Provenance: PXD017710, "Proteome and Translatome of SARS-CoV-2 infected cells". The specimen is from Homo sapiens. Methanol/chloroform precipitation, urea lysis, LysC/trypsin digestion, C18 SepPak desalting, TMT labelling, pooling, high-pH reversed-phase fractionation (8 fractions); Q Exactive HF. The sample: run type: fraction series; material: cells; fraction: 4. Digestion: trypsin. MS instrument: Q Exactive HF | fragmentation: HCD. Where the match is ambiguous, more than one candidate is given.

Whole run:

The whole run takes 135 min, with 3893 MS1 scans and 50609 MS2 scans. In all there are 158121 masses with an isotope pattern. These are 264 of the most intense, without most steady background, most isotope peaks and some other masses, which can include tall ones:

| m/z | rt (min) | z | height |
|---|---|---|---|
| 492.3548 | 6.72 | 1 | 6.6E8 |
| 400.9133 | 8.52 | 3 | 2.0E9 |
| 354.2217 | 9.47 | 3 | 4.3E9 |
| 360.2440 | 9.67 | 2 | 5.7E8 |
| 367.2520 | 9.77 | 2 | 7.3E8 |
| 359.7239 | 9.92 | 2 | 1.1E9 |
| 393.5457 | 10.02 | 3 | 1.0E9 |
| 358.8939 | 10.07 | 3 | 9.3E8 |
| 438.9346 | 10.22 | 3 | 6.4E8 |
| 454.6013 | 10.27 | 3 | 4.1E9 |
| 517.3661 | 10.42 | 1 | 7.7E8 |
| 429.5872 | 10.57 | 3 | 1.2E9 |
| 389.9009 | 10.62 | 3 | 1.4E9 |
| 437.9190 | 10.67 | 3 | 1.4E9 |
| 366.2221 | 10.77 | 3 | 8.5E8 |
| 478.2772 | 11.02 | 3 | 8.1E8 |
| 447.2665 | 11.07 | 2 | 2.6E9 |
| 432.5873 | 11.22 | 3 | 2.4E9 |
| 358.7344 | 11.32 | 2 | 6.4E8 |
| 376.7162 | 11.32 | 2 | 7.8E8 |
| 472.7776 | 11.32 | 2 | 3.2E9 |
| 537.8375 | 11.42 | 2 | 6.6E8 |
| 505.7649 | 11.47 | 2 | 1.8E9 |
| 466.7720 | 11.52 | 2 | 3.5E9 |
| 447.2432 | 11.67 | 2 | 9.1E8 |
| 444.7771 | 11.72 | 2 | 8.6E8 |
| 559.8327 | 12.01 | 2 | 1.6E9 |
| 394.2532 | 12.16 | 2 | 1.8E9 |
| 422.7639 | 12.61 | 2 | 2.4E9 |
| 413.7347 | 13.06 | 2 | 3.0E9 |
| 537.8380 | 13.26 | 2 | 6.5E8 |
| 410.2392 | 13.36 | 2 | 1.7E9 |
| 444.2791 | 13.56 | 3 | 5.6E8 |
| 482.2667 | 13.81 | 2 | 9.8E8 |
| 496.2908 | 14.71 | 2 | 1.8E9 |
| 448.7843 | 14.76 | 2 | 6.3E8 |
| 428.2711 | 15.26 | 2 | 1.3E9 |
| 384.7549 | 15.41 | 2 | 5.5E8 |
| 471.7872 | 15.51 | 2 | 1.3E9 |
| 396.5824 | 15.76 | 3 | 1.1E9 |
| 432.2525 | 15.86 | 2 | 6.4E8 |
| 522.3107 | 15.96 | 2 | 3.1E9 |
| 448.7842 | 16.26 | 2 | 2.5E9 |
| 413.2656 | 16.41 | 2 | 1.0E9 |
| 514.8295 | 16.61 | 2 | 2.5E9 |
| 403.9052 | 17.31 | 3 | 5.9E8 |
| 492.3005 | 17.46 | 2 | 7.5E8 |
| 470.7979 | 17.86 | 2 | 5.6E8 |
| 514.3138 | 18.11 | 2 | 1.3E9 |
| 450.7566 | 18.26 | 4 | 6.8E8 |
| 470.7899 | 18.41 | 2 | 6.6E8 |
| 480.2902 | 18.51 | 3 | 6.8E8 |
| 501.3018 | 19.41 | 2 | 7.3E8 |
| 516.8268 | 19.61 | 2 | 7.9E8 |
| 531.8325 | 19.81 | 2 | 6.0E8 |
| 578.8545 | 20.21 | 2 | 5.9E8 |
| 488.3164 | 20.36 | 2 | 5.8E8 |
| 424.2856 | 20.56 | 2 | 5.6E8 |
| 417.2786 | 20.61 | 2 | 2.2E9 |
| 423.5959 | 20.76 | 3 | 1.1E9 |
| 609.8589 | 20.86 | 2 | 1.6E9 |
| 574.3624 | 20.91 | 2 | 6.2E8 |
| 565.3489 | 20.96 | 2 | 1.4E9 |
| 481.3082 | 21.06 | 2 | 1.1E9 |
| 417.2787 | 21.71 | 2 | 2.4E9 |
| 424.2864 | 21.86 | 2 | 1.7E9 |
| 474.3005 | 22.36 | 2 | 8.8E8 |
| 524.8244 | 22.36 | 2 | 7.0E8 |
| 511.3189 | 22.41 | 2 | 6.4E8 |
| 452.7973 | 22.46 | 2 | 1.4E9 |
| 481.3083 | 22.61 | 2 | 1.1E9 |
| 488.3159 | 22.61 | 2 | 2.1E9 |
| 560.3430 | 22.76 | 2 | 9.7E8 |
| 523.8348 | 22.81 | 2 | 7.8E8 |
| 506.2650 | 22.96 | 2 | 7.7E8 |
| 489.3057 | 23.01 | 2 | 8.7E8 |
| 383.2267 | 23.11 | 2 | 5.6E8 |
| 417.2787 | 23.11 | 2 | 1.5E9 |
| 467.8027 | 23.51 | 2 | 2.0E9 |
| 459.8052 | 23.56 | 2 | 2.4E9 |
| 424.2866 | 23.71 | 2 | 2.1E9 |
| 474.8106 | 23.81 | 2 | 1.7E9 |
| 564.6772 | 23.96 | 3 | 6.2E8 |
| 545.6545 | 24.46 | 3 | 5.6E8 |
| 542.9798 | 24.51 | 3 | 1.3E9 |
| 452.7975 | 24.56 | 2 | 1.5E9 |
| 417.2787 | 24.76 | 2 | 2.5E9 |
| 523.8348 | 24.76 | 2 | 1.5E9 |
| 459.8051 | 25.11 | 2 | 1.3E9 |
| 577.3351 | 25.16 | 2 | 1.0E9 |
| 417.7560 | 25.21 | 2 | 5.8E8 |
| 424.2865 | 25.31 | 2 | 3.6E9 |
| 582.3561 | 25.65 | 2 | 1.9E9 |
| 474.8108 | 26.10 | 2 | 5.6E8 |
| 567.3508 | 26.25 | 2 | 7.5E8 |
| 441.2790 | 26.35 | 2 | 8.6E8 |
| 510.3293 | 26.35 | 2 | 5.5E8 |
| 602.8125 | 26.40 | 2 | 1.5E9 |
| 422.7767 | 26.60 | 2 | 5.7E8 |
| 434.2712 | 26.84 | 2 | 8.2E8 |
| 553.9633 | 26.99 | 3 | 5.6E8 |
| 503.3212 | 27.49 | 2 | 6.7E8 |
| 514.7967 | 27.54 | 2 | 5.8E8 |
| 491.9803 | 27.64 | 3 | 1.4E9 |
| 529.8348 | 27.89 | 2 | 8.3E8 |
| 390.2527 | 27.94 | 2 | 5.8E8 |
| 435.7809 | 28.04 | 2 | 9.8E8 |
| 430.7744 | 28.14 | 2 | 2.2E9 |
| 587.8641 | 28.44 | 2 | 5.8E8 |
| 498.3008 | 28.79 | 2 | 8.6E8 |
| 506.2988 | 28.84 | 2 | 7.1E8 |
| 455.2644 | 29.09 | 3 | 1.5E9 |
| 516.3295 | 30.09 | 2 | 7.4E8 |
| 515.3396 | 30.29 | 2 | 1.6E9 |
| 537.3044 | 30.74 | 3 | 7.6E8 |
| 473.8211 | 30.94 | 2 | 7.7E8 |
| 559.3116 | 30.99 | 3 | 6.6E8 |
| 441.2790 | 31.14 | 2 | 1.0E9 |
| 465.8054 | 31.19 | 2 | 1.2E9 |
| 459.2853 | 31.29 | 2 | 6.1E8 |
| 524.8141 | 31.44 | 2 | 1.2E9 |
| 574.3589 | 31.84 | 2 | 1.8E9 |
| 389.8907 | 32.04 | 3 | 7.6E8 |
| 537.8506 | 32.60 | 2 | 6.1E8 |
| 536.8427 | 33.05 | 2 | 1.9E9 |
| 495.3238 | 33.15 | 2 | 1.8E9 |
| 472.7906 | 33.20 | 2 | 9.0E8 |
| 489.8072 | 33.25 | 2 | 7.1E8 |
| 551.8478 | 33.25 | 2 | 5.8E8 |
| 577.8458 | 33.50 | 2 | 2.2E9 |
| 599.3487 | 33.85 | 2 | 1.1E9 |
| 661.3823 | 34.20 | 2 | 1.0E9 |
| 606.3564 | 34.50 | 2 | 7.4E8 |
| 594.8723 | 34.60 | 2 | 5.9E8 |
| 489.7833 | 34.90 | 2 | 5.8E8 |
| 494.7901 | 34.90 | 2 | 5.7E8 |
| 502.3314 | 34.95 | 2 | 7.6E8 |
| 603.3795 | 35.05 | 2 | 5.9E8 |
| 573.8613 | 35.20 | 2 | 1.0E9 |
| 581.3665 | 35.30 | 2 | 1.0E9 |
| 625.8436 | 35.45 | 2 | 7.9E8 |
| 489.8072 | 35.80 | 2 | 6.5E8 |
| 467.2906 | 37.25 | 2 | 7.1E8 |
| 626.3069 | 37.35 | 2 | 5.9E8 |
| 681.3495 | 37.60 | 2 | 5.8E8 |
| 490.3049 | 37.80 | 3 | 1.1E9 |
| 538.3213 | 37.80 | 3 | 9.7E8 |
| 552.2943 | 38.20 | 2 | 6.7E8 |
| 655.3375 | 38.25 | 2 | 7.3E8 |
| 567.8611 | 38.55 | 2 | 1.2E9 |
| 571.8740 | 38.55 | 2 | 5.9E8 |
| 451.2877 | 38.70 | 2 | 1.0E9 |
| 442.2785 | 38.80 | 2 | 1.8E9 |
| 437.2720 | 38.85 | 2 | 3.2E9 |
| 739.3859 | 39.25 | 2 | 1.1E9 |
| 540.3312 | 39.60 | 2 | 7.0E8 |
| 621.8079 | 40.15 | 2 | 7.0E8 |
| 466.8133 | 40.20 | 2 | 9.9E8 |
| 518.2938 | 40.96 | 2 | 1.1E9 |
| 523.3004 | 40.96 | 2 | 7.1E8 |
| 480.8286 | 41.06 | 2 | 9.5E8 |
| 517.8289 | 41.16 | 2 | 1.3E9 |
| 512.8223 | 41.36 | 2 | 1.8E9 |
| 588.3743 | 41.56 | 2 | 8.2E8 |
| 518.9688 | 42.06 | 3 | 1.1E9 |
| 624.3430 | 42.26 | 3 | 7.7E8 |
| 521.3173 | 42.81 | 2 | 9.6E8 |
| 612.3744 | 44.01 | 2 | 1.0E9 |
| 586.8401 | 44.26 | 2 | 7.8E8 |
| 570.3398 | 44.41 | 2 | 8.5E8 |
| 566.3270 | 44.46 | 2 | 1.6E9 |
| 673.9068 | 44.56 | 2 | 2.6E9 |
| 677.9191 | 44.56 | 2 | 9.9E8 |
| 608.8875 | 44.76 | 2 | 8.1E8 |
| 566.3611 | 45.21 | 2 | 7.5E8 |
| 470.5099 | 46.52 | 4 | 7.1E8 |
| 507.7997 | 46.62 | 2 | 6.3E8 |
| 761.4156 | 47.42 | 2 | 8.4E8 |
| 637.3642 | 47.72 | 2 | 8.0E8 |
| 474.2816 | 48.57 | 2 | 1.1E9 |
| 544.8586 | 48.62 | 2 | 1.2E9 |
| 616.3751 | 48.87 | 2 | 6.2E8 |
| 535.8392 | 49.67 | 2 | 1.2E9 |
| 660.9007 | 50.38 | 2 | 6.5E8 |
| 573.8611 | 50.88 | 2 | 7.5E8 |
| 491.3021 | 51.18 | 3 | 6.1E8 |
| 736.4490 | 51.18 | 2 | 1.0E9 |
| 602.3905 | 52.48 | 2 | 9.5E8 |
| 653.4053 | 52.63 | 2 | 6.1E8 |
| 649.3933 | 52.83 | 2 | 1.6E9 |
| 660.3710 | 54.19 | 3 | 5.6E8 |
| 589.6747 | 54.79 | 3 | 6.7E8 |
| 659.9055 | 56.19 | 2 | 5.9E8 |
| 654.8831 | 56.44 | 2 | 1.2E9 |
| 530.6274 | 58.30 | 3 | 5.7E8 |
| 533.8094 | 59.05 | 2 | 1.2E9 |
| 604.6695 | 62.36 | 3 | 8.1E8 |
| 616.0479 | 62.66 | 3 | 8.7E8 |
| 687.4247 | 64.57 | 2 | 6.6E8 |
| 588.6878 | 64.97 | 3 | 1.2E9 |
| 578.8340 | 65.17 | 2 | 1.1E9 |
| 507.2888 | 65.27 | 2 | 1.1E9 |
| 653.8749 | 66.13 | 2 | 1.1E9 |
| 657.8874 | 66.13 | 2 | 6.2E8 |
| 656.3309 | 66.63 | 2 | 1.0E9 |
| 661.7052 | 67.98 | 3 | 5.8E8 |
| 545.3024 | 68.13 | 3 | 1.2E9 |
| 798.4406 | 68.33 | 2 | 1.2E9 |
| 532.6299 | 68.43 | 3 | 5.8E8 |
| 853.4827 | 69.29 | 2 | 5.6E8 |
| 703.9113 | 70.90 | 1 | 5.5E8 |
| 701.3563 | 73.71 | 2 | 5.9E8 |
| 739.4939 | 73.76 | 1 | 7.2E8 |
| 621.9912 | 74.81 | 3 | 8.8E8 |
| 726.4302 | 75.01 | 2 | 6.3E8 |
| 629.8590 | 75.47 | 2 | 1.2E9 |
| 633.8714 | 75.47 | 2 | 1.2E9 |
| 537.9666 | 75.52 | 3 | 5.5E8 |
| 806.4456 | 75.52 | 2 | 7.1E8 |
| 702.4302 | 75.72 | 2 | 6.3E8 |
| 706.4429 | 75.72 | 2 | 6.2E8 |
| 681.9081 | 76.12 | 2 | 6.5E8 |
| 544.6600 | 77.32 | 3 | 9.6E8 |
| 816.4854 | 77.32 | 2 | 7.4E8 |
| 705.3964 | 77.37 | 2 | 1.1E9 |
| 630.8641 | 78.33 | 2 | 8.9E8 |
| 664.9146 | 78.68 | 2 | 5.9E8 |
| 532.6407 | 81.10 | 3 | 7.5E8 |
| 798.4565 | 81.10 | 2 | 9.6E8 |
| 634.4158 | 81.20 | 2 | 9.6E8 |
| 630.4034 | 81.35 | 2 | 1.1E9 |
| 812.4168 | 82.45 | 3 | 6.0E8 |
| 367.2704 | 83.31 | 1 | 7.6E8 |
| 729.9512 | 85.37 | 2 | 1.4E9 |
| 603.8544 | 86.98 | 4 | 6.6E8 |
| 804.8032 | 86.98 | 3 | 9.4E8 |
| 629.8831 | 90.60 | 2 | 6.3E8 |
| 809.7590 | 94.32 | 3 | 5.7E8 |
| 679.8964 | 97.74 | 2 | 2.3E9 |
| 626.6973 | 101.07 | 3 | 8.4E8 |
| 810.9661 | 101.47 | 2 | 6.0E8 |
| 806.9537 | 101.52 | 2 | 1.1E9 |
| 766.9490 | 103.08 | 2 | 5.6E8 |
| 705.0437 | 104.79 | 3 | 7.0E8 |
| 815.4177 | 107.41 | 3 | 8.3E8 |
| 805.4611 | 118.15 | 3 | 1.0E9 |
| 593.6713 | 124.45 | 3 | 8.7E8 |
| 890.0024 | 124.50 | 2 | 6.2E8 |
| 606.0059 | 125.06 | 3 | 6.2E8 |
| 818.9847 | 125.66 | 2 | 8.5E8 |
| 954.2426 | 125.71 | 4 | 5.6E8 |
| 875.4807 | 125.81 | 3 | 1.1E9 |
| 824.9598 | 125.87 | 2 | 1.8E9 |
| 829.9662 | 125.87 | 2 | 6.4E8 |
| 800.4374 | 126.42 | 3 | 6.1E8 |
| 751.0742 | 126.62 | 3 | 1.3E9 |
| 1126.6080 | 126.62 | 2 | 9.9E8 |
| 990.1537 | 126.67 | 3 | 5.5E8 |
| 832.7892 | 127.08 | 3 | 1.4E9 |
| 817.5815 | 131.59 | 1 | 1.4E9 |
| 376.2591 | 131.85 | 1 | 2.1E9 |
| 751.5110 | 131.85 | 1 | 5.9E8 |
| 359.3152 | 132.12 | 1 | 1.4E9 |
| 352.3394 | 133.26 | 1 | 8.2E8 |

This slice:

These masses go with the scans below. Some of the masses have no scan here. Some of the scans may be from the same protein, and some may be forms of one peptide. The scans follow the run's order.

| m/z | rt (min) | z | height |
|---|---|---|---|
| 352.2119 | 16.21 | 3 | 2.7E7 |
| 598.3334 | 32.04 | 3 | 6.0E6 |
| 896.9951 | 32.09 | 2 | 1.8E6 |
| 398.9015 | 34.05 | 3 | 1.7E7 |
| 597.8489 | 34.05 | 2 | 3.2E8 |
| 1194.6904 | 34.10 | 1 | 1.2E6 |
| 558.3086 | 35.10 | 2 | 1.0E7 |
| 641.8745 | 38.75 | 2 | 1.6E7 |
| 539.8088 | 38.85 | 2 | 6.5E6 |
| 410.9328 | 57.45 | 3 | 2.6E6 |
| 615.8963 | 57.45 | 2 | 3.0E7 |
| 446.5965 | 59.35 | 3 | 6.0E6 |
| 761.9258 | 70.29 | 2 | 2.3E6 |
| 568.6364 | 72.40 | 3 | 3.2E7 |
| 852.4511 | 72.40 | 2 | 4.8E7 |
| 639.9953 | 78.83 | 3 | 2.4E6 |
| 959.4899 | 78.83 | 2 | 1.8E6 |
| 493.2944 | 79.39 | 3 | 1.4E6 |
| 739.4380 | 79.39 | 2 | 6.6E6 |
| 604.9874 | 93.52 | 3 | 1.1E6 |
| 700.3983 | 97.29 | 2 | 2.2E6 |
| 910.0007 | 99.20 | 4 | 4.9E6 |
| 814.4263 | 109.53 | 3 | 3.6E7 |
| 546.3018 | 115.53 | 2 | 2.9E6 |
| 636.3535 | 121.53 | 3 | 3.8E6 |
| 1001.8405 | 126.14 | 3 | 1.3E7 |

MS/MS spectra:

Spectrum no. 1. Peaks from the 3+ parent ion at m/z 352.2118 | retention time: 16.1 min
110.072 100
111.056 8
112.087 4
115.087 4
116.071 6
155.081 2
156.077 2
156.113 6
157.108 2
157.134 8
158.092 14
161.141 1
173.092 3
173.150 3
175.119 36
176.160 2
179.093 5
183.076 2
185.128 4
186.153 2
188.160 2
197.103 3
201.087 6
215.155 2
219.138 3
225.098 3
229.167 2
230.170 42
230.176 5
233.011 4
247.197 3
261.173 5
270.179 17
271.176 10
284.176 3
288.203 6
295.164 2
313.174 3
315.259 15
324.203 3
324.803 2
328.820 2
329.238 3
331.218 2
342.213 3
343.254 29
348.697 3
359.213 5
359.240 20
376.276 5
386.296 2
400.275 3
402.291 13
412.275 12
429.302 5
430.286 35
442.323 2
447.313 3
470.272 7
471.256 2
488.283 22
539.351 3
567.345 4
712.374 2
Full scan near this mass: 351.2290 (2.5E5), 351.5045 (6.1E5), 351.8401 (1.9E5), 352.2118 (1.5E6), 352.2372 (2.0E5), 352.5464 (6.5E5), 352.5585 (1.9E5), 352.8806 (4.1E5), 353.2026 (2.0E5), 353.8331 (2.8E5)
What it could be:
* (tmt)-LSHEALR (0.99)
Protein: Carnitine O-palmitoyltransferase 1, liver isoform (CPT1A, P50416)
What each peak is:
- imm. H, 110.07
- whole tag, 230.17
- y1, 175.12
- b2, 430.29
- b1, 343.25
- y4, 488.28
- y3, 359.24
- a1, 315.26
- y1-NH3, 158.09
- a2, 402.29
- b2-H2O, 412.28
- y2-NH3, 271.18
- internal AL-CO, 157.13
- y4-H2O, 470.27
- y2, 288.20
- internal EA, 201.09
- b3, 567.35
- imm. R-NH3, 112.09
- internal AL, 185.13
- a3, 539.35
- internal EA-CO, 173.09
- internal SH-CO, 197.10
- internal SH, 225.10
- b3²⁺, 284.18
- y5²⁺, 313.17
- b4²⁺, 348.70
- y3-NH3, 342.21
- y6, 712.37
- internal EA-H2O, 183.08
- y4-NH3, 471.26
- y1-H2O, 157.11

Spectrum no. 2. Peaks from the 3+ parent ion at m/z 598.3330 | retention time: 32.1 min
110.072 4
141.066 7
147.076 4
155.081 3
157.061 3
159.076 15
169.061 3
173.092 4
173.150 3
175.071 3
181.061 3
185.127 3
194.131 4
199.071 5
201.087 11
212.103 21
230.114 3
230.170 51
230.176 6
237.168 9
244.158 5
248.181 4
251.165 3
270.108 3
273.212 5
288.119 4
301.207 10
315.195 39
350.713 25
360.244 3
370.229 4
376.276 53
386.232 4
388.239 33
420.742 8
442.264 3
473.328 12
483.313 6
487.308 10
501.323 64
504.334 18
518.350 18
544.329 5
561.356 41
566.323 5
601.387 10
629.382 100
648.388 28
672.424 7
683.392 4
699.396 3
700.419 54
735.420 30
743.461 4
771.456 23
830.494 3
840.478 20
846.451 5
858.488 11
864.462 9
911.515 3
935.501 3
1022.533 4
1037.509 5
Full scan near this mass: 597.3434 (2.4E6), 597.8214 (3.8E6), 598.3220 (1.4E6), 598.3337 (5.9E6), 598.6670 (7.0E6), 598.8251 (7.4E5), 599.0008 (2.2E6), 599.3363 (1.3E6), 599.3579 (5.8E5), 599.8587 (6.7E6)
What it could be:
* (tmt)-ASIQAASAESSGQK(tmt) (0.99)
Protein: Deoxynucleotidyltransferase terminal-interacting protein 2 (DNTTIP2, Q5QJE6)
What each peak is:
- b4, 629.38
- b3, 501.32
- b5, 700.42
- y1, 376.28
- whole tag, 230.17
- y3, 561.36
- b2, 388.24
- y5, 735.42
- y4, 648.39
- b6, 771.46
- internal AAS-H2O, 212.10
- b7-H2O, 840.48
- y2, 504.33
- internal AS, 159.08
- a3, 473.33
- b7, 858.49
- internal AE, 201.09
- y2-NH3, 487.31
- a4, 601.39
- b1, 301.21
- y6, 864.46
- a5, 672.42
- internal AS-H2O, 141.07
- b3-H2O, 483.31
- y3-NH3, 544.33
- a1, 273.21
- y2-NH3²⁺, 244.16
- y6-H2O, 846.45
- internal SAE, 288.12
- b2-H2O, 370.23
- a6, 743.46
- b5-NH3, 683.39
- y8, 1022.53
- internal AE-CO, 173.09
- internal SS-CO, 147.08
- a7, 830.49
- internal SAE-H2O, 270.11
- internal SS, 175.07
- b8-H2O, 911.52
- y7, 935.50
- a2, 360.24
- internal AAS, 230.11
- internal SS-H2O, 157.06

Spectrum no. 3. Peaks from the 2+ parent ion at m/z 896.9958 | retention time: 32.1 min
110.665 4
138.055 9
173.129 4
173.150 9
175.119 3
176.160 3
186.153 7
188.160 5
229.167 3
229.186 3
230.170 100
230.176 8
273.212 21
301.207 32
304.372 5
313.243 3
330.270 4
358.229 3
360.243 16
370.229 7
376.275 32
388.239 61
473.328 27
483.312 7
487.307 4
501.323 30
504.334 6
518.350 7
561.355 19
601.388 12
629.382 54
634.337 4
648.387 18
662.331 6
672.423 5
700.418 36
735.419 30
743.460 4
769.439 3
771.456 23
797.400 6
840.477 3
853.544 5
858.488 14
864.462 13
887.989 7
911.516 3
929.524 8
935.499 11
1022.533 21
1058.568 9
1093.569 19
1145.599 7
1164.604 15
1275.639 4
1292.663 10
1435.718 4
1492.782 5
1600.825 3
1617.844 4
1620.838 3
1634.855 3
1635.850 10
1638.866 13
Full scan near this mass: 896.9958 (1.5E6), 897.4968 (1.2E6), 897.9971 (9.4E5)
Same neutral mass as scan 2, in a different charge state and at about the same time. The peaks in common include that scan's y1, y2, y3, y4, y5, y6, y7 and y8.
What it could be:
* (tmt)-ASIQAASAESSGQK(tmt) (0.99)
Protein: Deoxynucleotidyltransferase terminal-interacting protein 2 (DNTTIP2, Q5QJE6)
What each peak is:
- whole tag, 230.17
- b2, 388.24
- b4, 629.38
- b5, 700.42
- y1, 376.28
- b1, 301.21
- b3, 501.32
- y5, 735.42
- a3, 473.33
- b6, 771.46
- a1, 273.21
- y8, 1022.53
- y9, 1093.57
- y3, 561.36
- y4, 648.39
- a2, 360.24
- y10, 1164.60
- b7, 858.49
- y6, 864.46
- a4, 601.39
- y7, 935.50
- y11, 1292.66
- b9, 1058.57
- b8, 929.52
- b3-H2O, 483.31
- prec-H2O²⁺, 887.99
- b2-H2O, 370.23
- b10, 1145.60
- y2, 504.33
- y13, 1492.78
- a5, 672.42
- y11-NH3, 1275.64
- y2-NH3, 487.31
- a6, 743.46
- b8-H2O, 911.52
- b7-H2O, 840.48

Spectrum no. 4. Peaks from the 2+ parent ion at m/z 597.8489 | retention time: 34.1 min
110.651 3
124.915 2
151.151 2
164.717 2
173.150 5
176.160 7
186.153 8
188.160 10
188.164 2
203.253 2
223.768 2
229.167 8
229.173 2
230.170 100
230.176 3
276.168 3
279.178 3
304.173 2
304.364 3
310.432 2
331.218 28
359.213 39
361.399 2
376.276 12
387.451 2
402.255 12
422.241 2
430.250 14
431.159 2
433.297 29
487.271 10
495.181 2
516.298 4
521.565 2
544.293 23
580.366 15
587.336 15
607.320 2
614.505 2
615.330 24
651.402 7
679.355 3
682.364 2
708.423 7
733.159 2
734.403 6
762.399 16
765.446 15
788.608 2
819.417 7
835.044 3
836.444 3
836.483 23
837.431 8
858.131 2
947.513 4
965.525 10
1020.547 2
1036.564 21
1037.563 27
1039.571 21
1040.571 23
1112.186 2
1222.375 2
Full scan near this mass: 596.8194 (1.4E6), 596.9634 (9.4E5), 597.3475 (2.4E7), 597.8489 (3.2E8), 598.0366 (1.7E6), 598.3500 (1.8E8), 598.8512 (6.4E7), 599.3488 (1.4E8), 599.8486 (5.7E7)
What it could be:
* (tmt)-EAGGAFGK(tmt) (0.99)
Protein: ATPase inhibitor, mitochondrial (ATP5IF1, Q9UII2)
What each peak is:
- whole tag, 230.17
- b1, 359.21
- y2, 433.30
- a1, 331.22
- b5, 615.33
- y7, 836.48
- b4, 544.29
- b6, 762.40
- a5, 587.34
- y3, 580.37
- y6, 765.45
- b2, 430.25
- y1, 376.28
- a2, 402.26
- b3, 487.27
- y4, 651.40
- b7, 819.42
- y5, 708.42
- a6, 734.40
- a4, 516.30

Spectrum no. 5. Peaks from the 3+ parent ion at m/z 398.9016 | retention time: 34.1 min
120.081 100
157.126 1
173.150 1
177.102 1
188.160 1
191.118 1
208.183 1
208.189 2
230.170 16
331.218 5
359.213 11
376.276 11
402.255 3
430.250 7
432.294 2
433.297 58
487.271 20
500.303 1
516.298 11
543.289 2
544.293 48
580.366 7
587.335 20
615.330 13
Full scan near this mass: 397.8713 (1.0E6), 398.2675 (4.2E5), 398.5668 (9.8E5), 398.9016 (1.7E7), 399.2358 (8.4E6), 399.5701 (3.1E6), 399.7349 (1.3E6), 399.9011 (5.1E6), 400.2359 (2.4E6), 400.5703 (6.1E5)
Same neutral mass as scan 4, at another charge and at about the same time. The peaks in common include scan 4's b1, b2, b3, b4, b5, y1, y2 and y3.
What it could be:
* (tmt)-EAGGAFGK(tmt) (0.99)
Protein: ATPase inhibitor, mitochondrial (ATP5IF1, Q9UII2)
What each peak is:
- imm. F, 120.08
- y2, 433.30
- b4, 544.29
- b3, 487.27
- a5, 587.34
- whole tag, 230.17
- b5, 615.33
- b1, 359.21
- y1, 376.28
- a4, 516.30
- b2, 430.25
- y3, 580.37
- a1, 331.22
- a2, 402.26

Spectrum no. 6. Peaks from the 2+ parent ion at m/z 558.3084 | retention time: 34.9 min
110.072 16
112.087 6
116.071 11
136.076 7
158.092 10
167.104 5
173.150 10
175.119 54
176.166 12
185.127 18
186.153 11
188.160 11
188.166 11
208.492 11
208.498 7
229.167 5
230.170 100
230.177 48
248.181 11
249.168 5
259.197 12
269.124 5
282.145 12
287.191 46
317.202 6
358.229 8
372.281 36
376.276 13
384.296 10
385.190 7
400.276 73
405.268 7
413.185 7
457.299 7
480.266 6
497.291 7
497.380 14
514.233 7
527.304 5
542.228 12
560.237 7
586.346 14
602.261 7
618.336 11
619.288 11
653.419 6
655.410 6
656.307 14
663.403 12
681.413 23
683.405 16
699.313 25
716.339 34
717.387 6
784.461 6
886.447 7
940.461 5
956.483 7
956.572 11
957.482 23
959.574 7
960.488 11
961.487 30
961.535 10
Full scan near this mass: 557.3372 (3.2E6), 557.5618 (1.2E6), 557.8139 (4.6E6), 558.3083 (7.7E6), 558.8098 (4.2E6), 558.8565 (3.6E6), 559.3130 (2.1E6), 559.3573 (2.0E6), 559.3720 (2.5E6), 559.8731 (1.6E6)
What it could be:
* (tmt)-GLPPSMER (0.99)
Protein: RNA-binding motif protein, X chromosome (RBMX, P38159)
What each peak is:
- whole tag, 230.17
- b2, 400.28
- y1, 175.12
- b1, 287.19
- a2, 372.28
- y6, 716.34
- y6-NH3, 699.31
- b5, 681.41
- internal PPSME, 542.23
- a1, 259.20
- internal PPS, 282.15
- b5-H2O, 663.40
- y5, 619.29
- y1-NH3, 158.09
- internal PPSM, 413.19
- y5-NH3, 602.26
- a5, 653.42
- imm. R-NH3, 112.09

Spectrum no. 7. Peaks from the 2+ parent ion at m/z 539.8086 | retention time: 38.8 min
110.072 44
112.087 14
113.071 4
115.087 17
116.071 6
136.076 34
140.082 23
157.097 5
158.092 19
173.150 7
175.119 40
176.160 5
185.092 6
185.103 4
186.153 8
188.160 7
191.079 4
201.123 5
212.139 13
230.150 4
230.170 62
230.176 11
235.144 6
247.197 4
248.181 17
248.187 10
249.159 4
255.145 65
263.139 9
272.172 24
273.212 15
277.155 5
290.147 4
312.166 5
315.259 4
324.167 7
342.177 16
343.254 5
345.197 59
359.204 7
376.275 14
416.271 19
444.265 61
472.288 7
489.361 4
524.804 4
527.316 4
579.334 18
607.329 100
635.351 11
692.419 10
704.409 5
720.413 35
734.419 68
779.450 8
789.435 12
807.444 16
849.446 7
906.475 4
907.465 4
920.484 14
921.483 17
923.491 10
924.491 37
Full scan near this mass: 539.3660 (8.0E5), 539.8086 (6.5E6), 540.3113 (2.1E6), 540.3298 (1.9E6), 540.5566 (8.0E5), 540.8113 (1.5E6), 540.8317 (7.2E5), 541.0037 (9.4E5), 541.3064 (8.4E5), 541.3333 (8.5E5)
What it could be:
* (tmt)-DVYLSPR (0.99)
Protein: RNA-binding motif protein, X chromosome (RBMX, P38159) (or a close relative)
What each peak is:
- b3, 607.33
- y6, 734.42
- y2-NH3, 255.15
- whole tag, 230.17
- b2, 444.27
- b1, 345.20
- y1, 175.12
- b4, 720.41
- imm. Y, 136.08
- y2, 272.17
- y1-NH3, 158.09
- a2, 416.27
- a3, 579.33
- b5, 807.44
- y3-NH3, 342.18
- imm. R-NH3, 112.09
- b5-H2O, 789.44
- y5, 635.35
- a4, 692.42
- internal VY, 263.14
- a5, 779.45
- y4, 472.29
- y3, 359.20
- internal VY-CO, 235.14
- internal SP, 185.09
- internal SP-CO, 157.10
- internal LS, 201.12
- internal YL, 277.16
- internal YL-CO, 249.16

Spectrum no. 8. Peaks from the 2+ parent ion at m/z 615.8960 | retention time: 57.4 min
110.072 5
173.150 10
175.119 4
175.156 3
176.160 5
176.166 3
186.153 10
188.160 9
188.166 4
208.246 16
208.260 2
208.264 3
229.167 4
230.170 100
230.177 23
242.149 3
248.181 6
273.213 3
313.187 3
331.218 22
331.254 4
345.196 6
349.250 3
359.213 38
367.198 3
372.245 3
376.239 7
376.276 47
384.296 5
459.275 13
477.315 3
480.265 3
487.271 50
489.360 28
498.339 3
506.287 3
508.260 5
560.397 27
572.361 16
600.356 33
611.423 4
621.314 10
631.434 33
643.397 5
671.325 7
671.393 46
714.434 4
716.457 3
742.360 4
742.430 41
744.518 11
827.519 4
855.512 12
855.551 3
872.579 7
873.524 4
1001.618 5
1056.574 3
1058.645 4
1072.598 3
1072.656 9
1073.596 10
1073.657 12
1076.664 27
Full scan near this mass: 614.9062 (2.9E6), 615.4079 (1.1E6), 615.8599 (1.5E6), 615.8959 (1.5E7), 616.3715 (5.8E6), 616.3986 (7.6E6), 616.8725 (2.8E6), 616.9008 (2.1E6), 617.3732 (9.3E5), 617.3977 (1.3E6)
What it could be:
* (tmt)-EQLAALK(tmt) (0.99)
Protein: ATPase inhibitor, mitochondrial (ATP5IF1, Q9UII2)
What each peak is:
- whole tag, 230.17
- b2, 487.27
- y1, 376.28
- b4, 671.39
- b5, 742.43
- b1, 359.21
- b3, 600.36
- y4, 631.43
- y2, 489.36
- y3, 560.40
- a1, 331.22
- a3, 572.36
- a2, 459.28
- b6, 855.51
- y5, 744.52
- y6, 872.58
- a4, 643.40
- a5, 714.43
- a6, 827.52
- y6-NH3, 855.55
- internal QLA, 313.19
- internal QL, 242.15

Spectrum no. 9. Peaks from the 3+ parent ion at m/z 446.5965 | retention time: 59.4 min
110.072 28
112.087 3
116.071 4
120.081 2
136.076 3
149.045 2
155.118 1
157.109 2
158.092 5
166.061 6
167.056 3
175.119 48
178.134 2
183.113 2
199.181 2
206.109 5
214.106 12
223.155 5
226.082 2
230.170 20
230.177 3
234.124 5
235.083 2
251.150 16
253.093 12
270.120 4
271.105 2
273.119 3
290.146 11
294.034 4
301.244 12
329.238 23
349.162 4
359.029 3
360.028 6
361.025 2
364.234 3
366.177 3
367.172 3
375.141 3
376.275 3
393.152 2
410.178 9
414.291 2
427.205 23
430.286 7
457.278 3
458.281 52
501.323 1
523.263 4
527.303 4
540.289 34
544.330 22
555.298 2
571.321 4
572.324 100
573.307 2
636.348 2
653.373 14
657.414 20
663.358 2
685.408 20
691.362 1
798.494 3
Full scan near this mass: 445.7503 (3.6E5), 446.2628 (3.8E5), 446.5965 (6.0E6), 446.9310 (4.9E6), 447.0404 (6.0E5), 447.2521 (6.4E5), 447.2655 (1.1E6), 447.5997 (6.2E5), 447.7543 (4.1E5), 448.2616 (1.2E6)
What it could be:
* (tmt)-VENILLHDR (0.99)
Protein: AP2-associated protein kinase 1 (AAK1, Q2M2I8)
What each peak is:
- b3, 572.32
- b2, 458.28
- y1, 175.12
- y4, 540.29
- imm. H, 110.07
- b1, 329.24
- y3, 427.21
- a3, 544.33
- b4, 685.41
- whole tag, 230.17
- a4, 657.41
- internal LH, 251.15
- y5, 653.37
- internal HD, 253.09
- y3²⁺, 214.11
- a1, 301.24
- y2, 290.15
- y3-NH3, 410.18
- a2, 430.29
- y1-NH3, 158.09
- internal LH-CO, 223.16
- y4-NH3, 523.26
- y2-NH3, 273.12
- internal LHD, 366.18
- imm. R-NH3, 112.09
- internal LLH, 364.23
- b5, 798.49
- b3-NH3, 555.30
- y5-NH3, 636.35
- y1-H2O, 157.11

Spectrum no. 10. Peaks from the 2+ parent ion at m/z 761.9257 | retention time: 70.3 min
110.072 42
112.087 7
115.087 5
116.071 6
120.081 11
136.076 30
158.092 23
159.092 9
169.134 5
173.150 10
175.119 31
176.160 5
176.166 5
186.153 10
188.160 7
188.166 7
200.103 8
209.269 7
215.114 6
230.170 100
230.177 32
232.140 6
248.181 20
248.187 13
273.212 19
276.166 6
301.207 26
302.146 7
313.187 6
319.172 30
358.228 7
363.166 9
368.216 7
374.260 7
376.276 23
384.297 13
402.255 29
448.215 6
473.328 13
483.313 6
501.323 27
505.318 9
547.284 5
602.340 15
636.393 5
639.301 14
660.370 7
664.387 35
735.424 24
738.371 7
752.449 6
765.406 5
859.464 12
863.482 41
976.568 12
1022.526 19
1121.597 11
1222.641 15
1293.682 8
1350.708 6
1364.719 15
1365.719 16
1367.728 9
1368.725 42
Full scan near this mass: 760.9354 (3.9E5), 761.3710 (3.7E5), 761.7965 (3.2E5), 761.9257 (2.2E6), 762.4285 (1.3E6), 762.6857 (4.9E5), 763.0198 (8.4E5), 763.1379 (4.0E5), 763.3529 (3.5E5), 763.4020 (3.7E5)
What it could be:
* (tmt)-ATVYAQLVESGR (0.99)
Protein: Protein arginine N-methyltransferase 7 (PRMT7, Q9NVM4)
What each peak is:
- whole tag, 230.17
- b6, 863.48
- b4, 664.39
- y1, 175.12
- imm. Y, 136.08
- y3, 319.17
- b2, 402.26
- b3, 501.32
- b1, 301.21
- b5, 735.42
- y1-NH3, 158.09
- a1, 273.21
- y9, 1022.53
- y11, 1222.64
- a3, 473.33
- b7, 976.57
- y8, 859.46
- y10, 1121.60
- internal YAQ, 363.17
- internal AQ, 200.10
- y3-NH3, 302.15
- imm. R-NH3, 112.09
- y6, 660.37
- a2, 374.26
- y4, 448.22
- y2, 232.14
- internal AQL, 313.19
- y2-NH3, 215.11
- b3-H2O, 483.31
- a4, 636.39
- y5, 547.28

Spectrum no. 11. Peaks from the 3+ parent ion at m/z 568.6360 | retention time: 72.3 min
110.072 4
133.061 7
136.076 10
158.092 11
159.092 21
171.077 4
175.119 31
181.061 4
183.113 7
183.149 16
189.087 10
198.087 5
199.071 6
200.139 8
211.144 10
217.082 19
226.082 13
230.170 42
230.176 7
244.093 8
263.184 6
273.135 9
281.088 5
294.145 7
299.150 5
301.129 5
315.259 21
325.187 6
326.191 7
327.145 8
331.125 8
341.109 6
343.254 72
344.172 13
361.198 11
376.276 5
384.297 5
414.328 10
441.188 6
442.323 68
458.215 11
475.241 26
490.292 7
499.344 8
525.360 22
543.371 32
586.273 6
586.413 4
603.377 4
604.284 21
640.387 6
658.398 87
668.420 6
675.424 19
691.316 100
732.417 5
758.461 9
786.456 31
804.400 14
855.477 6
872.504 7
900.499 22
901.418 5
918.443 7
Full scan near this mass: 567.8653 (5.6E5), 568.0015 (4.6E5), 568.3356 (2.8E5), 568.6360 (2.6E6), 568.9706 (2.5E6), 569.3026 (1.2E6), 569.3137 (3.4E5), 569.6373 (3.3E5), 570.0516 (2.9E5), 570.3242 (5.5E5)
What it could be:
* (tmt)-LVTDQNISENWR (0.99)
Protein: Low molecular weight phosphotyrosine protein phosphatase (ACP1, P24666)
What each peak is:
- y5, 691.32
- b4, 658.40
- b1, 343.25
- b2, 442.32
- whole tag, 230.17
- b3, 543.37
- b5, 786.46
- y1, 175.12
- y3, 475.24
- b6, 900.50
- b3-H2O, 525.36
- imm. W, 159.09
- a1, 315.26
- y4, 604.28
- internal TD, 217.08
- y6, 804.40
- y2-NH3, 344.17
- y3-NH3, 458.22
- y1-NH3, 158.09
- y2, 361.20
- a2, 414.33
- internal TD-CO, 189.09
- a5, 758.46
- internal NW-CO, 273.14
- internal SEN, 331.13
- internal DQ, 244.09
- a6, 872.50
- y7, 918.44
- b4-H2O, 640.39
- internal TD-H2O, 199.07
- y4-H2O, 586.27
- y7-NH3, 901.42
- internal NW, 301.13

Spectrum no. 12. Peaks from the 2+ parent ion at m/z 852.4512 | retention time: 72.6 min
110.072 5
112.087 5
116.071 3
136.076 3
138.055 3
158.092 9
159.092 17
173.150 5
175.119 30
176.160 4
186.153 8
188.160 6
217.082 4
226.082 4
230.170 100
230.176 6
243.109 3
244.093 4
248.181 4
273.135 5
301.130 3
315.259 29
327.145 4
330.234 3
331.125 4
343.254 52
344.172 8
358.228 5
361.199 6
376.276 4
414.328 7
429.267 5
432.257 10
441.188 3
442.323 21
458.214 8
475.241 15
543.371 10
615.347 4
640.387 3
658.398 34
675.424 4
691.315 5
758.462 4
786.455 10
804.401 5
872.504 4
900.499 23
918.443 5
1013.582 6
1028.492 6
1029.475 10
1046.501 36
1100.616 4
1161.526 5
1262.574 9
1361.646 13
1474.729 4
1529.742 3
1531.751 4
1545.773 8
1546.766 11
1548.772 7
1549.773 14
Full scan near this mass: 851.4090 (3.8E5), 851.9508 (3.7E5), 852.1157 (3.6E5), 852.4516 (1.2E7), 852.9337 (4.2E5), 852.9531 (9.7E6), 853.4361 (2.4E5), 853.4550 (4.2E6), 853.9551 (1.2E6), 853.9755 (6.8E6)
The same neutral mass as scan 11, in a different charge state and at about the same time. Shared peaks include that scan's b5, b6, y1, y2, y3, y5, y6 and y7.
What it could be:
* (tmt)-LVTDQNISENWR (0.99)
Protein: Low molecular weight phosphotyrosine protein phosphatase (ACP1, P24666)
What each peak is:
- whole tag, 230.17
- b1, 343.25
- y8, 1046.50
- b4, 658.40
- y1, 175.12
- a1, 315.26
- b6, 900.50
- b2, 442.32
- imm. W, 159.09
- y3, 475.24
- y11, 1361.65
- b3, 543.37
- y8-NH3, 1029.48
- b5, 786.46
- y10, 1262.57
- y1-NH3, 158.09
- y3-NH3, 458.21
- y2-NH3, 344.17
- a2, 414.33
- y8-H2O, 1028.49
- y2, 361.20
- b7, 1013.58
- y9, 1161.53
- y5, 691.32
- y7, 918.44
- internal NW-CO, 273.14
- imm. R-NH3, 112.09
- y6, 804.40
- a5, 758.46
- internal TD, 217.08
- a6, 872.50
- internal SEN, 331.13
- internal DQ, 244.09
- b8, 1100.62
- internal QN, 243.11
- internal NW, 301.13
- b4-H2O, 640.39

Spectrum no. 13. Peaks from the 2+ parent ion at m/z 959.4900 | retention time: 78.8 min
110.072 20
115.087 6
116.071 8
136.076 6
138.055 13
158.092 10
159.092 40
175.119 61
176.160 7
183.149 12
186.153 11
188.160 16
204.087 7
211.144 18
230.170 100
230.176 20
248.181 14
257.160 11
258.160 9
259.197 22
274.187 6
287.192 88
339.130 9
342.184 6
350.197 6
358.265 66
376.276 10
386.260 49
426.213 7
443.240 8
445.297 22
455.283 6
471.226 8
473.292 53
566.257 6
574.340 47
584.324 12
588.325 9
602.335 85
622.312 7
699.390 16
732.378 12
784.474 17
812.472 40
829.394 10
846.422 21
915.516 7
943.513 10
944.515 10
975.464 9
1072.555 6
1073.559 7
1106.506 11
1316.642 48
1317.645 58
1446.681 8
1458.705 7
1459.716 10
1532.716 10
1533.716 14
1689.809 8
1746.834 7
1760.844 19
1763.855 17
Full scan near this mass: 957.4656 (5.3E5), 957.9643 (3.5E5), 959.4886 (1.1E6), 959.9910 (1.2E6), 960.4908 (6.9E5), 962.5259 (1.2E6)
What it could be:
* (tmt)-GVSEPLMENGSGAWVR (0.99)
Protein: Lysosomal alpha-mannosidase (MAN2B1, O00754)
What each peak is:
- whole tag, 230.17
- b1, 287.19
- b4, 602.34
- a2, 358.27
- y1, 175.12
- y12 13C, 1317.65
- b3, 473.29
- b2, 386.26
- y12, 1316.64
- a4, 574.34
- b6, 812.47
- imm. W, 159.09
- a1, 259.20
- a3, 445.30
- y8, 846.42
- internal PL, 211.14
- a6, 784.47
- b5, 699.39
- y14 13C, 1533.72
- b4-H2O, 584.32
- internal PL-CO, 183.15
- y7, 732.38
- y10, 1106.51
- y2-NH3, 257.16
- y1-NH3, 158.09
- b7 13C, 944.52
- b13 13C, 1459.72
- y8-NH3, 829.39
- y14, 1532.72
- b7, 943.51
- y9, 975.46
- y5, 588.33
- internal EPLM, 471.23
- y3-NH3, 443.24
- b8 13C, 1073.56
- b13, 1458.71
- a7, 915.52
- b8, 1072.56
- b3-H2O, 455.28
- internal PLM, 342.18
- y2, 274.19

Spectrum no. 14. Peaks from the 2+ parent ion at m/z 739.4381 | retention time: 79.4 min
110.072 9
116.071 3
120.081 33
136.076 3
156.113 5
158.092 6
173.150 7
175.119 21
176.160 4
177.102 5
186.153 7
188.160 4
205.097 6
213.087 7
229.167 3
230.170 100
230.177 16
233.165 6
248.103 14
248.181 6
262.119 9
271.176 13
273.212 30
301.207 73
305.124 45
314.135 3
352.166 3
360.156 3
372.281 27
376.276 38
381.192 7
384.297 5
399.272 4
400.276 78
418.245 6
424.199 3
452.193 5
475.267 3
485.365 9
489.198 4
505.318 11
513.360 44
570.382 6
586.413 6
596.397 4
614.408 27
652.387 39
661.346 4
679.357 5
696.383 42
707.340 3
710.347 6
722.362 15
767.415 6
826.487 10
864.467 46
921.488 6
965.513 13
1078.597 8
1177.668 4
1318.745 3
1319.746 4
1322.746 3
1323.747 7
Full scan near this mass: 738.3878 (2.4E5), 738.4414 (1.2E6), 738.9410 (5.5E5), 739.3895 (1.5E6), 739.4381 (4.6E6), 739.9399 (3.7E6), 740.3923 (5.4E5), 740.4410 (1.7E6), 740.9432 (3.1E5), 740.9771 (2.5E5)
What it could be:
* (tmt)-AVITPDFEK(tmt) (0.99)
Protein: Deoxynucleotidyltransferase terminal-interacting protein 2 (DNTTIP2, Q5QJE6)
What each peak is:
- whole tag, 230.17
- b2, 400.28
- b1, 301.21
- y5, 864.47
- b3, 513.36
- y3, 652.39
- y1, 376.28
- imm. F, 120.08
- a1, 273.21
- b4, 614.41
- a2, 372.28
- y6, 965.51
- y2, 505.32
- b6, 826.49
- a3, 485.37
- y7, 1078.60
- internal PD, 213.09
- a4, 586.41
- y4, 767.42
- b4-H2O, 596.40
- internal PDFE, 489.20
- y8, 1177.67
- internal PDF, 360.16
- internal TPD, 314.14

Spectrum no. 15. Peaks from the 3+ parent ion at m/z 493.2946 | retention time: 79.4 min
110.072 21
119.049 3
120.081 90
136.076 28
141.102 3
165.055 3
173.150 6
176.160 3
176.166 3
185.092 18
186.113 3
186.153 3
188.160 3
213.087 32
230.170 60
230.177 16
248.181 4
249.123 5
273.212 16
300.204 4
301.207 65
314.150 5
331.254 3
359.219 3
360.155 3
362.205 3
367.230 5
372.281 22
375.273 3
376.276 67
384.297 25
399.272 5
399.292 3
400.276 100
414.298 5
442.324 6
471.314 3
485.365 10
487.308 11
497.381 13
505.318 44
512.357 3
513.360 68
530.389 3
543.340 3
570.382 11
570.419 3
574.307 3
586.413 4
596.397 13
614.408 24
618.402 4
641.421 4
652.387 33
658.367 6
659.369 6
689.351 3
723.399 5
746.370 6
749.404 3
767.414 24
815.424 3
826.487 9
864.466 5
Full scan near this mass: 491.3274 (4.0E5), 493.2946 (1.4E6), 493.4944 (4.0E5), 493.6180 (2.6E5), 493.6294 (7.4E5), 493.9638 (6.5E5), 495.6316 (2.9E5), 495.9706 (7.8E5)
Same neutral mass as scan 14, at another charge and at about the same time. Recurring here: that scan's b3, b4, b6, y1, y2, y3, y4 and y5.
What it could be:
* (tmt)-AVITPDFEK(tmt) (0.99)
Protein: Deoxynucleotidyltransferase terminal-interacting protein 2 (DNTTIP2, Q5QJE6)
What each peak is:
- b2, 400.28
- imm. F, 120.08
- b3, 513.36
- y1, 376.28
- b1, 301.21
- whole tag, 230.17
- y2, 505.32
- y3, 652.39
- internal PD, 213.09
- y4, 767.41
- b4, 614.41
- a2, 372.28
- internal PD-CO, 185.09
- a1, 273.21
- b4-H2O, 596.40
- y2-H2O, 487.31
- a3, 485.37
- b6, 826.49
- y5, 864.47
- a4, 586.41
- y4-H2O, 749.40
- internal PDF, 360.16

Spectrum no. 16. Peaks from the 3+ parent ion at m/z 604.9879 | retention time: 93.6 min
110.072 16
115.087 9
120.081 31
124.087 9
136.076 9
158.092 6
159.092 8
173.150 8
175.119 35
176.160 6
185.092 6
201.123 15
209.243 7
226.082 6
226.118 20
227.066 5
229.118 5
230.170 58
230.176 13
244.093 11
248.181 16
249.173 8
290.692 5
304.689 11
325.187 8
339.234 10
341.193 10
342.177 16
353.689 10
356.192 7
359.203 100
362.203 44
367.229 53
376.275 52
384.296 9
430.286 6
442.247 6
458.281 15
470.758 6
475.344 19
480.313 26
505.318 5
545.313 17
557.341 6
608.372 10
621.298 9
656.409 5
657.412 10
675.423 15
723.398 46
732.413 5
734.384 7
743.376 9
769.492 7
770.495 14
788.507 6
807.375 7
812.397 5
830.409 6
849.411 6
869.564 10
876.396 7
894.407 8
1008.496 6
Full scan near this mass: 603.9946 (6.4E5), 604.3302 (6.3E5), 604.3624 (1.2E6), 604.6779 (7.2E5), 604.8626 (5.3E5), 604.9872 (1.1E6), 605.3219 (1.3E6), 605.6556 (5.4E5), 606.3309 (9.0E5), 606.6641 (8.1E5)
What it could be:
* (tmt)-HLQDLQDIFDPSR (0.99)
Protein: Rap guanine nucleotide exchange factor 6 (RAPGEF6, Q8TEU7)
What each peak is:
- y3, 359.20
- whole tag, 230.17
- b1, 367.23
- b4, 723.40
- b4²⁺, 362.20
- y1, 175.12
- imm. F, 120.08
- b2, 480.31
- imm. H, 110.07
- y3-NH3, 342.18
- internal DL-CO, 201.12
- internal QD, 244.09
- b3²⁺, 304.69
- b3, 608.37
- b4-NH3²⁺, 353.69
- y3-H2O, 341.19
- a1, 339.23
- y5, 621.30
- y6, 734.38
- y7, 849.41
- internal PS, 185.09
- y1-NH3, 158.09
- internal DL, 229.12

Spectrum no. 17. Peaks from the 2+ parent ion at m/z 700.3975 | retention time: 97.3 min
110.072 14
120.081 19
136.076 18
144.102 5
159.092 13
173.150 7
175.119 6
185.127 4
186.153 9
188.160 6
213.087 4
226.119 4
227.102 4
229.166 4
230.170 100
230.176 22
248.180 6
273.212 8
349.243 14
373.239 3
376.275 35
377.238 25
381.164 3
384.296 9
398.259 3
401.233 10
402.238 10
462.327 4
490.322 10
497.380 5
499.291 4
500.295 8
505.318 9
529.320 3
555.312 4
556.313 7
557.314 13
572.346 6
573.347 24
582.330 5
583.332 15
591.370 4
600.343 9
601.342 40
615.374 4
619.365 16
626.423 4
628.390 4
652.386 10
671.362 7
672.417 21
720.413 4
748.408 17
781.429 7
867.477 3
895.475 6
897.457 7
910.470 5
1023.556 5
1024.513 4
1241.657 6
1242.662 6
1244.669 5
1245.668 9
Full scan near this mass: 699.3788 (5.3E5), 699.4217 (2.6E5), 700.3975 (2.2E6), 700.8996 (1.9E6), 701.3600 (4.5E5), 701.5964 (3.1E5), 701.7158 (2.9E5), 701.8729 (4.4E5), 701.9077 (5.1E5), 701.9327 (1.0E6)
What it could be:
* (tmt)-FLEEFEK(tmt) (0.99)
Protein: Rap guanine nucleotide exchange factor 6 (RAPGEF6, Q8TEU7)
What each peak is:
- whole tag, 230.17
- y1, 376.28
- b1, 377.24
- imm. F, 120.08
- b4, 748.41
- b3, 619.37
- a1, 349.24
- b2, 490.32
- y3, 652.39
- y2, 505.32
- y4, 781.43
- b5, 895.48
- y5, 910.47
- y6, 1023.56
- a3, 591.37
- a4, 720.41
- a2, 462.33
- b6, 1024.51
- a5, 867.48

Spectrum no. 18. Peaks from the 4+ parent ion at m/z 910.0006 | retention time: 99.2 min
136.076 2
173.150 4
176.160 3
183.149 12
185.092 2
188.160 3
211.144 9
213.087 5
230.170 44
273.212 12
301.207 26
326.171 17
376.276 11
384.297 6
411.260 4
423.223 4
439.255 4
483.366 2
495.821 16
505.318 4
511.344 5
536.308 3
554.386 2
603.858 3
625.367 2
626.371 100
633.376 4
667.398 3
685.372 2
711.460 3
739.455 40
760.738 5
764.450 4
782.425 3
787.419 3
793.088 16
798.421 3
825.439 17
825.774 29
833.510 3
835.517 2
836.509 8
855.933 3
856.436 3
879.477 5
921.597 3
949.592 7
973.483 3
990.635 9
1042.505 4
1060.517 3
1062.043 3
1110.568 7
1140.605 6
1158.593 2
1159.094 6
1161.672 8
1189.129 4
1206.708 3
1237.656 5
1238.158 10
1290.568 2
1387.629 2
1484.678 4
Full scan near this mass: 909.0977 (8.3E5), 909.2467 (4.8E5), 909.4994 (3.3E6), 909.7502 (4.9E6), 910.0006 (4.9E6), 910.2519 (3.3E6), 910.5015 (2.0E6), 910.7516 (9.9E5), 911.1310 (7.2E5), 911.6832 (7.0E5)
What it could be: not identified

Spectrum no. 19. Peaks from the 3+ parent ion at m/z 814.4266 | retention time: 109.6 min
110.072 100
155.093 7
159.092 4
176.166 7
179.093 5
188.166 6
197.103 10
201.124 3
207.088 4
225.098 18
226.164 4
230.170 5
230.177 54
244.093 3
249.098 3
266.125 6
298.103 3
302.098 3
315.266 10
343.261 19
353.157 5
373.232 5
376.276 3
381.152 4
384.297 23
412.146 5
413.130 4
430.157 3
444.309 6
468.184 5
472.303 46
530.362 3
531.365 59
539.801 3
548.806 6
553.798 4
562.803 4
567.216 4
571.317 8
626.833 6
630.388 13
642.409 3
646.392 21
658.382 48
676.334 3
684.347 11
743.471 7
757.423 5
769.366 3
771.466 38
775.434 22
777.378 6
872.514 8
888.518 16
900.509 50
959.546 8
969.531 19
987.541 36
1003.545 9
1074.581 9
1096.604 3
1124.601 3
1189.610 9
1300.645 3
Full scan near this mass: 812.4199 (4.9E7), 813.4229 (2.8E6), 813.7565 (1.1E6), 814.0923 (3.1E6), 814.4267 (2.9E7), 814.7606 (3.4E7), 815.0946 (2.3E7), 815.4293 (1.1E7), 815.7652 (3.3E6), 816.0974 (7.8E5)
What it could be: no peptide assigned

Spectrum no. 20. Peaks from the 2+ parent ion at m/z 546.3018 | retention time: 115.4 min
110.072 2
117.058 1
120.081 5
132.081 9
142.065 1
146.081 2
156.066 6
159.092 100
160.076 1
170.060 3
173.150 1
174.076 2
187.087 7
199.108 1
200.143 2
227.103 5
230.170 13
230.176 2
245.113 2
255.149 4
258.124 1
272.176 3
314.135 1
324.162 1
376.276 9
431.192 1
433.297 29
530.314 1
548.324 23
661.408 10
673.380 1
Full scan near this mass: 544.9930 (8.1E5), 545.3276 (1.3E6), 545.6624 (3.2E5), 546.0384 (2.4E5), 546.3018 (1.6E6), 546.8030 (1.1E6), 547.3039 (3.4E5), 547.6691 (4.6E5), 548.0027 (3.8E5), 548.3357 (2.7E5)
What it could be: no confident match

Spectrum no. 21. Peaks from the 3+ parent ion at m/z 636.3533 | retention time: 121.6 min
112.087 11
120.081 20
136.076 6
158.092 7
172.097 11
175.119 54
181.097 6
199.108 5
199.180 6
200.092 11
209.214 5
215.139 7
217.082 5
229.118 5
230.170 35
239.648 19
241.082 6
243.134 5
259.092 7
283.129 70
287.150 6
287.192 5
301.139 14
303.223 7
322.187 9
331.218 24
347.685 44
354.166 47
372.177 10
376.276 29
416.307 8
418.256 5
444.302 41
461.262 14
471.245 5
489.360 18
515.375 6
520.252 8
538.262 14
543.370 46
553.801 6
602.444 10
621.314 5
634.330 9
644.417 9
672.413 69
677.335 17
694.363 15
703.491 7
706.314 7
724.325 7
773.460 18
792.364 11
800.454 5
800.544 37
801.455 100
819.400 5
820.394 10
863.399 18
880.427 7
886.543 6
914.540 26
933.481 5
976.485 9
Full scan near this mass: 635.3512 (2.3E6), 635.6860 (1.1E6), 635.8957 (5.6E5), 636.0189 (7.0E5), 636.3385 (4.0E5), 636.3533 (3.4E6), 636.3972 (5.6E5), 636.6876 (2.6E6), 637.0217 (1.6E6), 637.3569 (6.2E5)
What it could be:
* (tmt)-TIVEELLADSEFRR (0.98)
Protein: Deoxynucleotidyltransferase terminal-interacting protein 2 (DNTTIP2, Q5QJE6)
What each peak is:
- b5, 801.46
- b4, 672.41
- y1, 175.12
- internal EEL-H2O, 354.17
- b3, 543.37
- y5²⁺, 347.69
- b2, 444.30
- whole tag, 230.17
- b6, 914.54
- b1, 331.22
- imm. F, 120.08
- y3²⁺, 239.65
- y7-NH3, 863.40
- a5, 773.46
- y5-NH3, 677.34
- y5, 694.36
- y3-NH3, 461.26
- y6-NH3, 792.36
- imm. R-NH3, 112.09
- internal EEL, 372.18
- y8-NH3, 976.49
- a4, 644.42
- a2, 416.31
- internal SEFR, 520.25
- y7, 880.43
- internal EE, 259.09
- internal EL-CO, 215.14
- y1-NH3, 158.09
- a1, 303.22
- internal EE-H2O, 241.08
- y9²⁺, 553.80
- a6, 886.54
- a3, 515.38
- internal VE, 229.12
- internal EL, 243.13
- internal SE, 217.08
- internal IVEE, 471.25

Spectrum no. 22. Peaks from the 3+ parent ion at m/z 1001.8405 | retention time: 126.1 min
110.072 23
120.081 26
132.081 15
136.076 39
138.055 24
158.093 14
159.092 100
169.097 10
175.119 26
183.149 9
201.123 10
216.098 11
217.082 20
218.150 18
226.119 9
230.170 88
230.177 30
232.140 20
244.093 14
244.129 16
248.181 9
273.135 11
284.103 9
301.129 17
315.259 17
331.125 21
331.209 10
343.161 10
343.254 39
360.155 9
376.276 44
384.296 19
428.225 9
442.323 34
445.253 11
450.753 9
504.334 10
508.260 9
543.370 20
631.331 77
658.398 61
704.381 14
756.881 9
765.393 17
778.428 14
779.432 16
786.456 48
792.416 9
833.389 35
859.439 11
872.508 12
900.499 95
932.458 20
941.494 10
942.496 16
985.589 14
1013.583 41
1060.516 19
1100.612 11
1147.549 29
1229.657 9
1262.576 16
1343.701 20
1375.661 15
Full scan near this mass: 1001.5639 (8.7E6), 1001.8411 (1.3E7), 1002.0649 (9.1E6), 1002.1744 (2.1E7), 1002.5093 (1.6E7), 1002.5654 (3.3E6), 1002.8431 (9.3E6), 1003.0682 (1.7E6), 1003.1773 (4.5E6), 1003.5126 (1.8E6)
What it could be:
* (tmt)-LVTDQNISENWVIDSGAVSDWNVGR (0.99)
Protein: a variant or close relative of Low molecular weight phosphotyrosine protein phosphatase (ACP1, P24666)
What each peak is:
- imm. W, 159.09
- b6, 900.50
- whole tag, 230.17
- y5, 631.33
- b4, 658.40
- b5, 786.46
- b7, 1013.58
- b1, 343.25
- y7, 833.39
- b2, 442.32
- y11, 1147.55
- y1, 175.12
- internal SEN, 331.13
- b3, 543.37
- y2, 232.14
- y8, 932.46
- b10, 1343.70
- internal TD, 217.08
- y10, 1060.52
- internal NW, 301.13
- a1, 315.26
- y12, 1262.58
- y13, 1375.66
- internal DQ, 244.09
- a7, 985.59
- y1-NH3, 158.09
- a6, 872.51
- internal SGA, 216.10
- y4, 445.25
- internal NW-CO, 273.14
- b8, 1100.61
- internal VT, 201.12
- y3, 331.21
- b9, 1229.66
- y4-NH3, 428.23

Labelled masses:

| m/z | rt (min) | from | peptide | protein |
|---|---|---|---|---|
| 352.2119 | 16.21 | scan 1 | (tmt)-LSHEALR | CPT1A |
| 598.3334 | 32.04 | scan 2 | (tmt)-ASIQAASAESSGQK(tmt) | DNTTIP2 |
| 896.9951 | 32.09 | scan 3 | (tmt)-ASIQAASAESSGQK(tmt) | DNTTIP2 |
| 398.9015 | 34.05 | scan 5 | (tmt)-EAGGAFGK(tmt) | ATP5IF1 |
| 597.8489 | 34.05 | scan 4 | (tmt)-EAGGAFGK(tmt) | ATP5IF1 |
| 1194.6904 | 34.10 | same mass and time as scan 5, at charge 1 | (tmt)-EAGGAFGK(tmt) | ATP5IF1 |
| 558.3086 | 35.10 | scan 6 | (tmt)-GLPPSMER | RBMX |
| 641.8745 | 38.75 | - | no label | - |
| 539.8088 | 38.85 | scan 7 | (tmt)-DVYLSPR | RBMX (or a close relative) |
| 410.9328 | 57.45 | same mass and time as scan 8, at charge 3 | (tmt)-EQLAALK(tmt) | ATP5IF1 |
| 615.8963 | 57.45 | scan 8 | (tmt)-EQLAALK(tmt) | ATP5IF1 |
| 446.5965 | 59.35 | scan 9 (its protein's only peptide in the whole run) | (tmt)-VENILLHDR | AAK1 (rests on one peptide) |
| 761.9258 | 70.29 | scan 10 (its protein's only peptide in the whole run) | (tmt)-ATVYAQLVESGR | PRMT7 (rests on one peptide) |
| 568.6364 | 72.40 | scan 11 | (tmt)-LVTDQNISENWR | ACP1 |
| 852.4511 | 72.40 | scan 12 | (tmt)-LVTDQNISENWR | ACP1 |
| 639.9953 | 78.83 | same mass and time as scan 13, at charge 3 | (tmt)-GVSEPLMENGSGAWVR | MAN2B1 |
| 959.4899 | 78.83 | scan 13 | (tmt)-GVSEPLMENGSGAWVR | MAN2B1 |
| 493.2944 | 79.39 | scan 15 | (tmt)-AVITPDFEK(tmt) | DNTTIP2 |
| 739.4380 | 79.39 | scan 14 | (tmt)-AVITPDFEK(tmt) | DNTTIP2 |
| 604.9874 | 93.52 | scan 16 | (tmt)-HLQDLQDIFDPSR | RAPGEF6 |
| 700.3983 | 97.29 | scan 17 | (tmt)-FLEEFEK(tmt) | RAPGEF6 |
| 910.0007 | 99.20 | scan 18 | no label | - |
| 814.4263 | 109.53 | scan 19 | no label | - |
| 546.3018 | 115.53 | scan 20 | no label | - |
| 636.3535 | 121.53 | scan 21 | (tmt)-TIVEELLADSEFRR | DNTTIP2 |
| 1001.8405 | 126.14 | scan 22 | (tmt)-LVTDQNISENWVIDSGAVSDWNVGR | a variant or close relative of ACP1 |

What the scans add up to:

- Scans 2, 3, 14, 15 and 21: 3 peptides of Deoxynucleotidyltransferase terminal-interacting protein 2 (DNTTIP2, Q5QJE6). These scans cover residues 11-24, 607-615 and 713-726 of its 756 residues.
- Scans 4, 5 and 8: 2 peptides of ATPase inhibitor, mitochondrial (ATP5IF1, Q9UII2). These scans cover residues 42-49 and 65-71 of its 106 residues.
- Scans 6 and 7: 2 peptides of RNA-binding motif protein, X chromosome (RBMX, P38159). These scans cover residues 204-210 and 348-355 of its 391 residues. 1 of the peptides could also come from a close relative.
- Scans 11, 12 and 22: 2 peptides of Low molecular weight phosphotyrosine protein phosphatase (ACP1, P24666) or of its close relatives.
- Scans 16 and 17: 2 peptides of Rap guanine nucleotide exchange factor 6 (RAPGEF6, Q8TEU7). These scans cover residues 498-504 and 979-991 of its 1601 residues.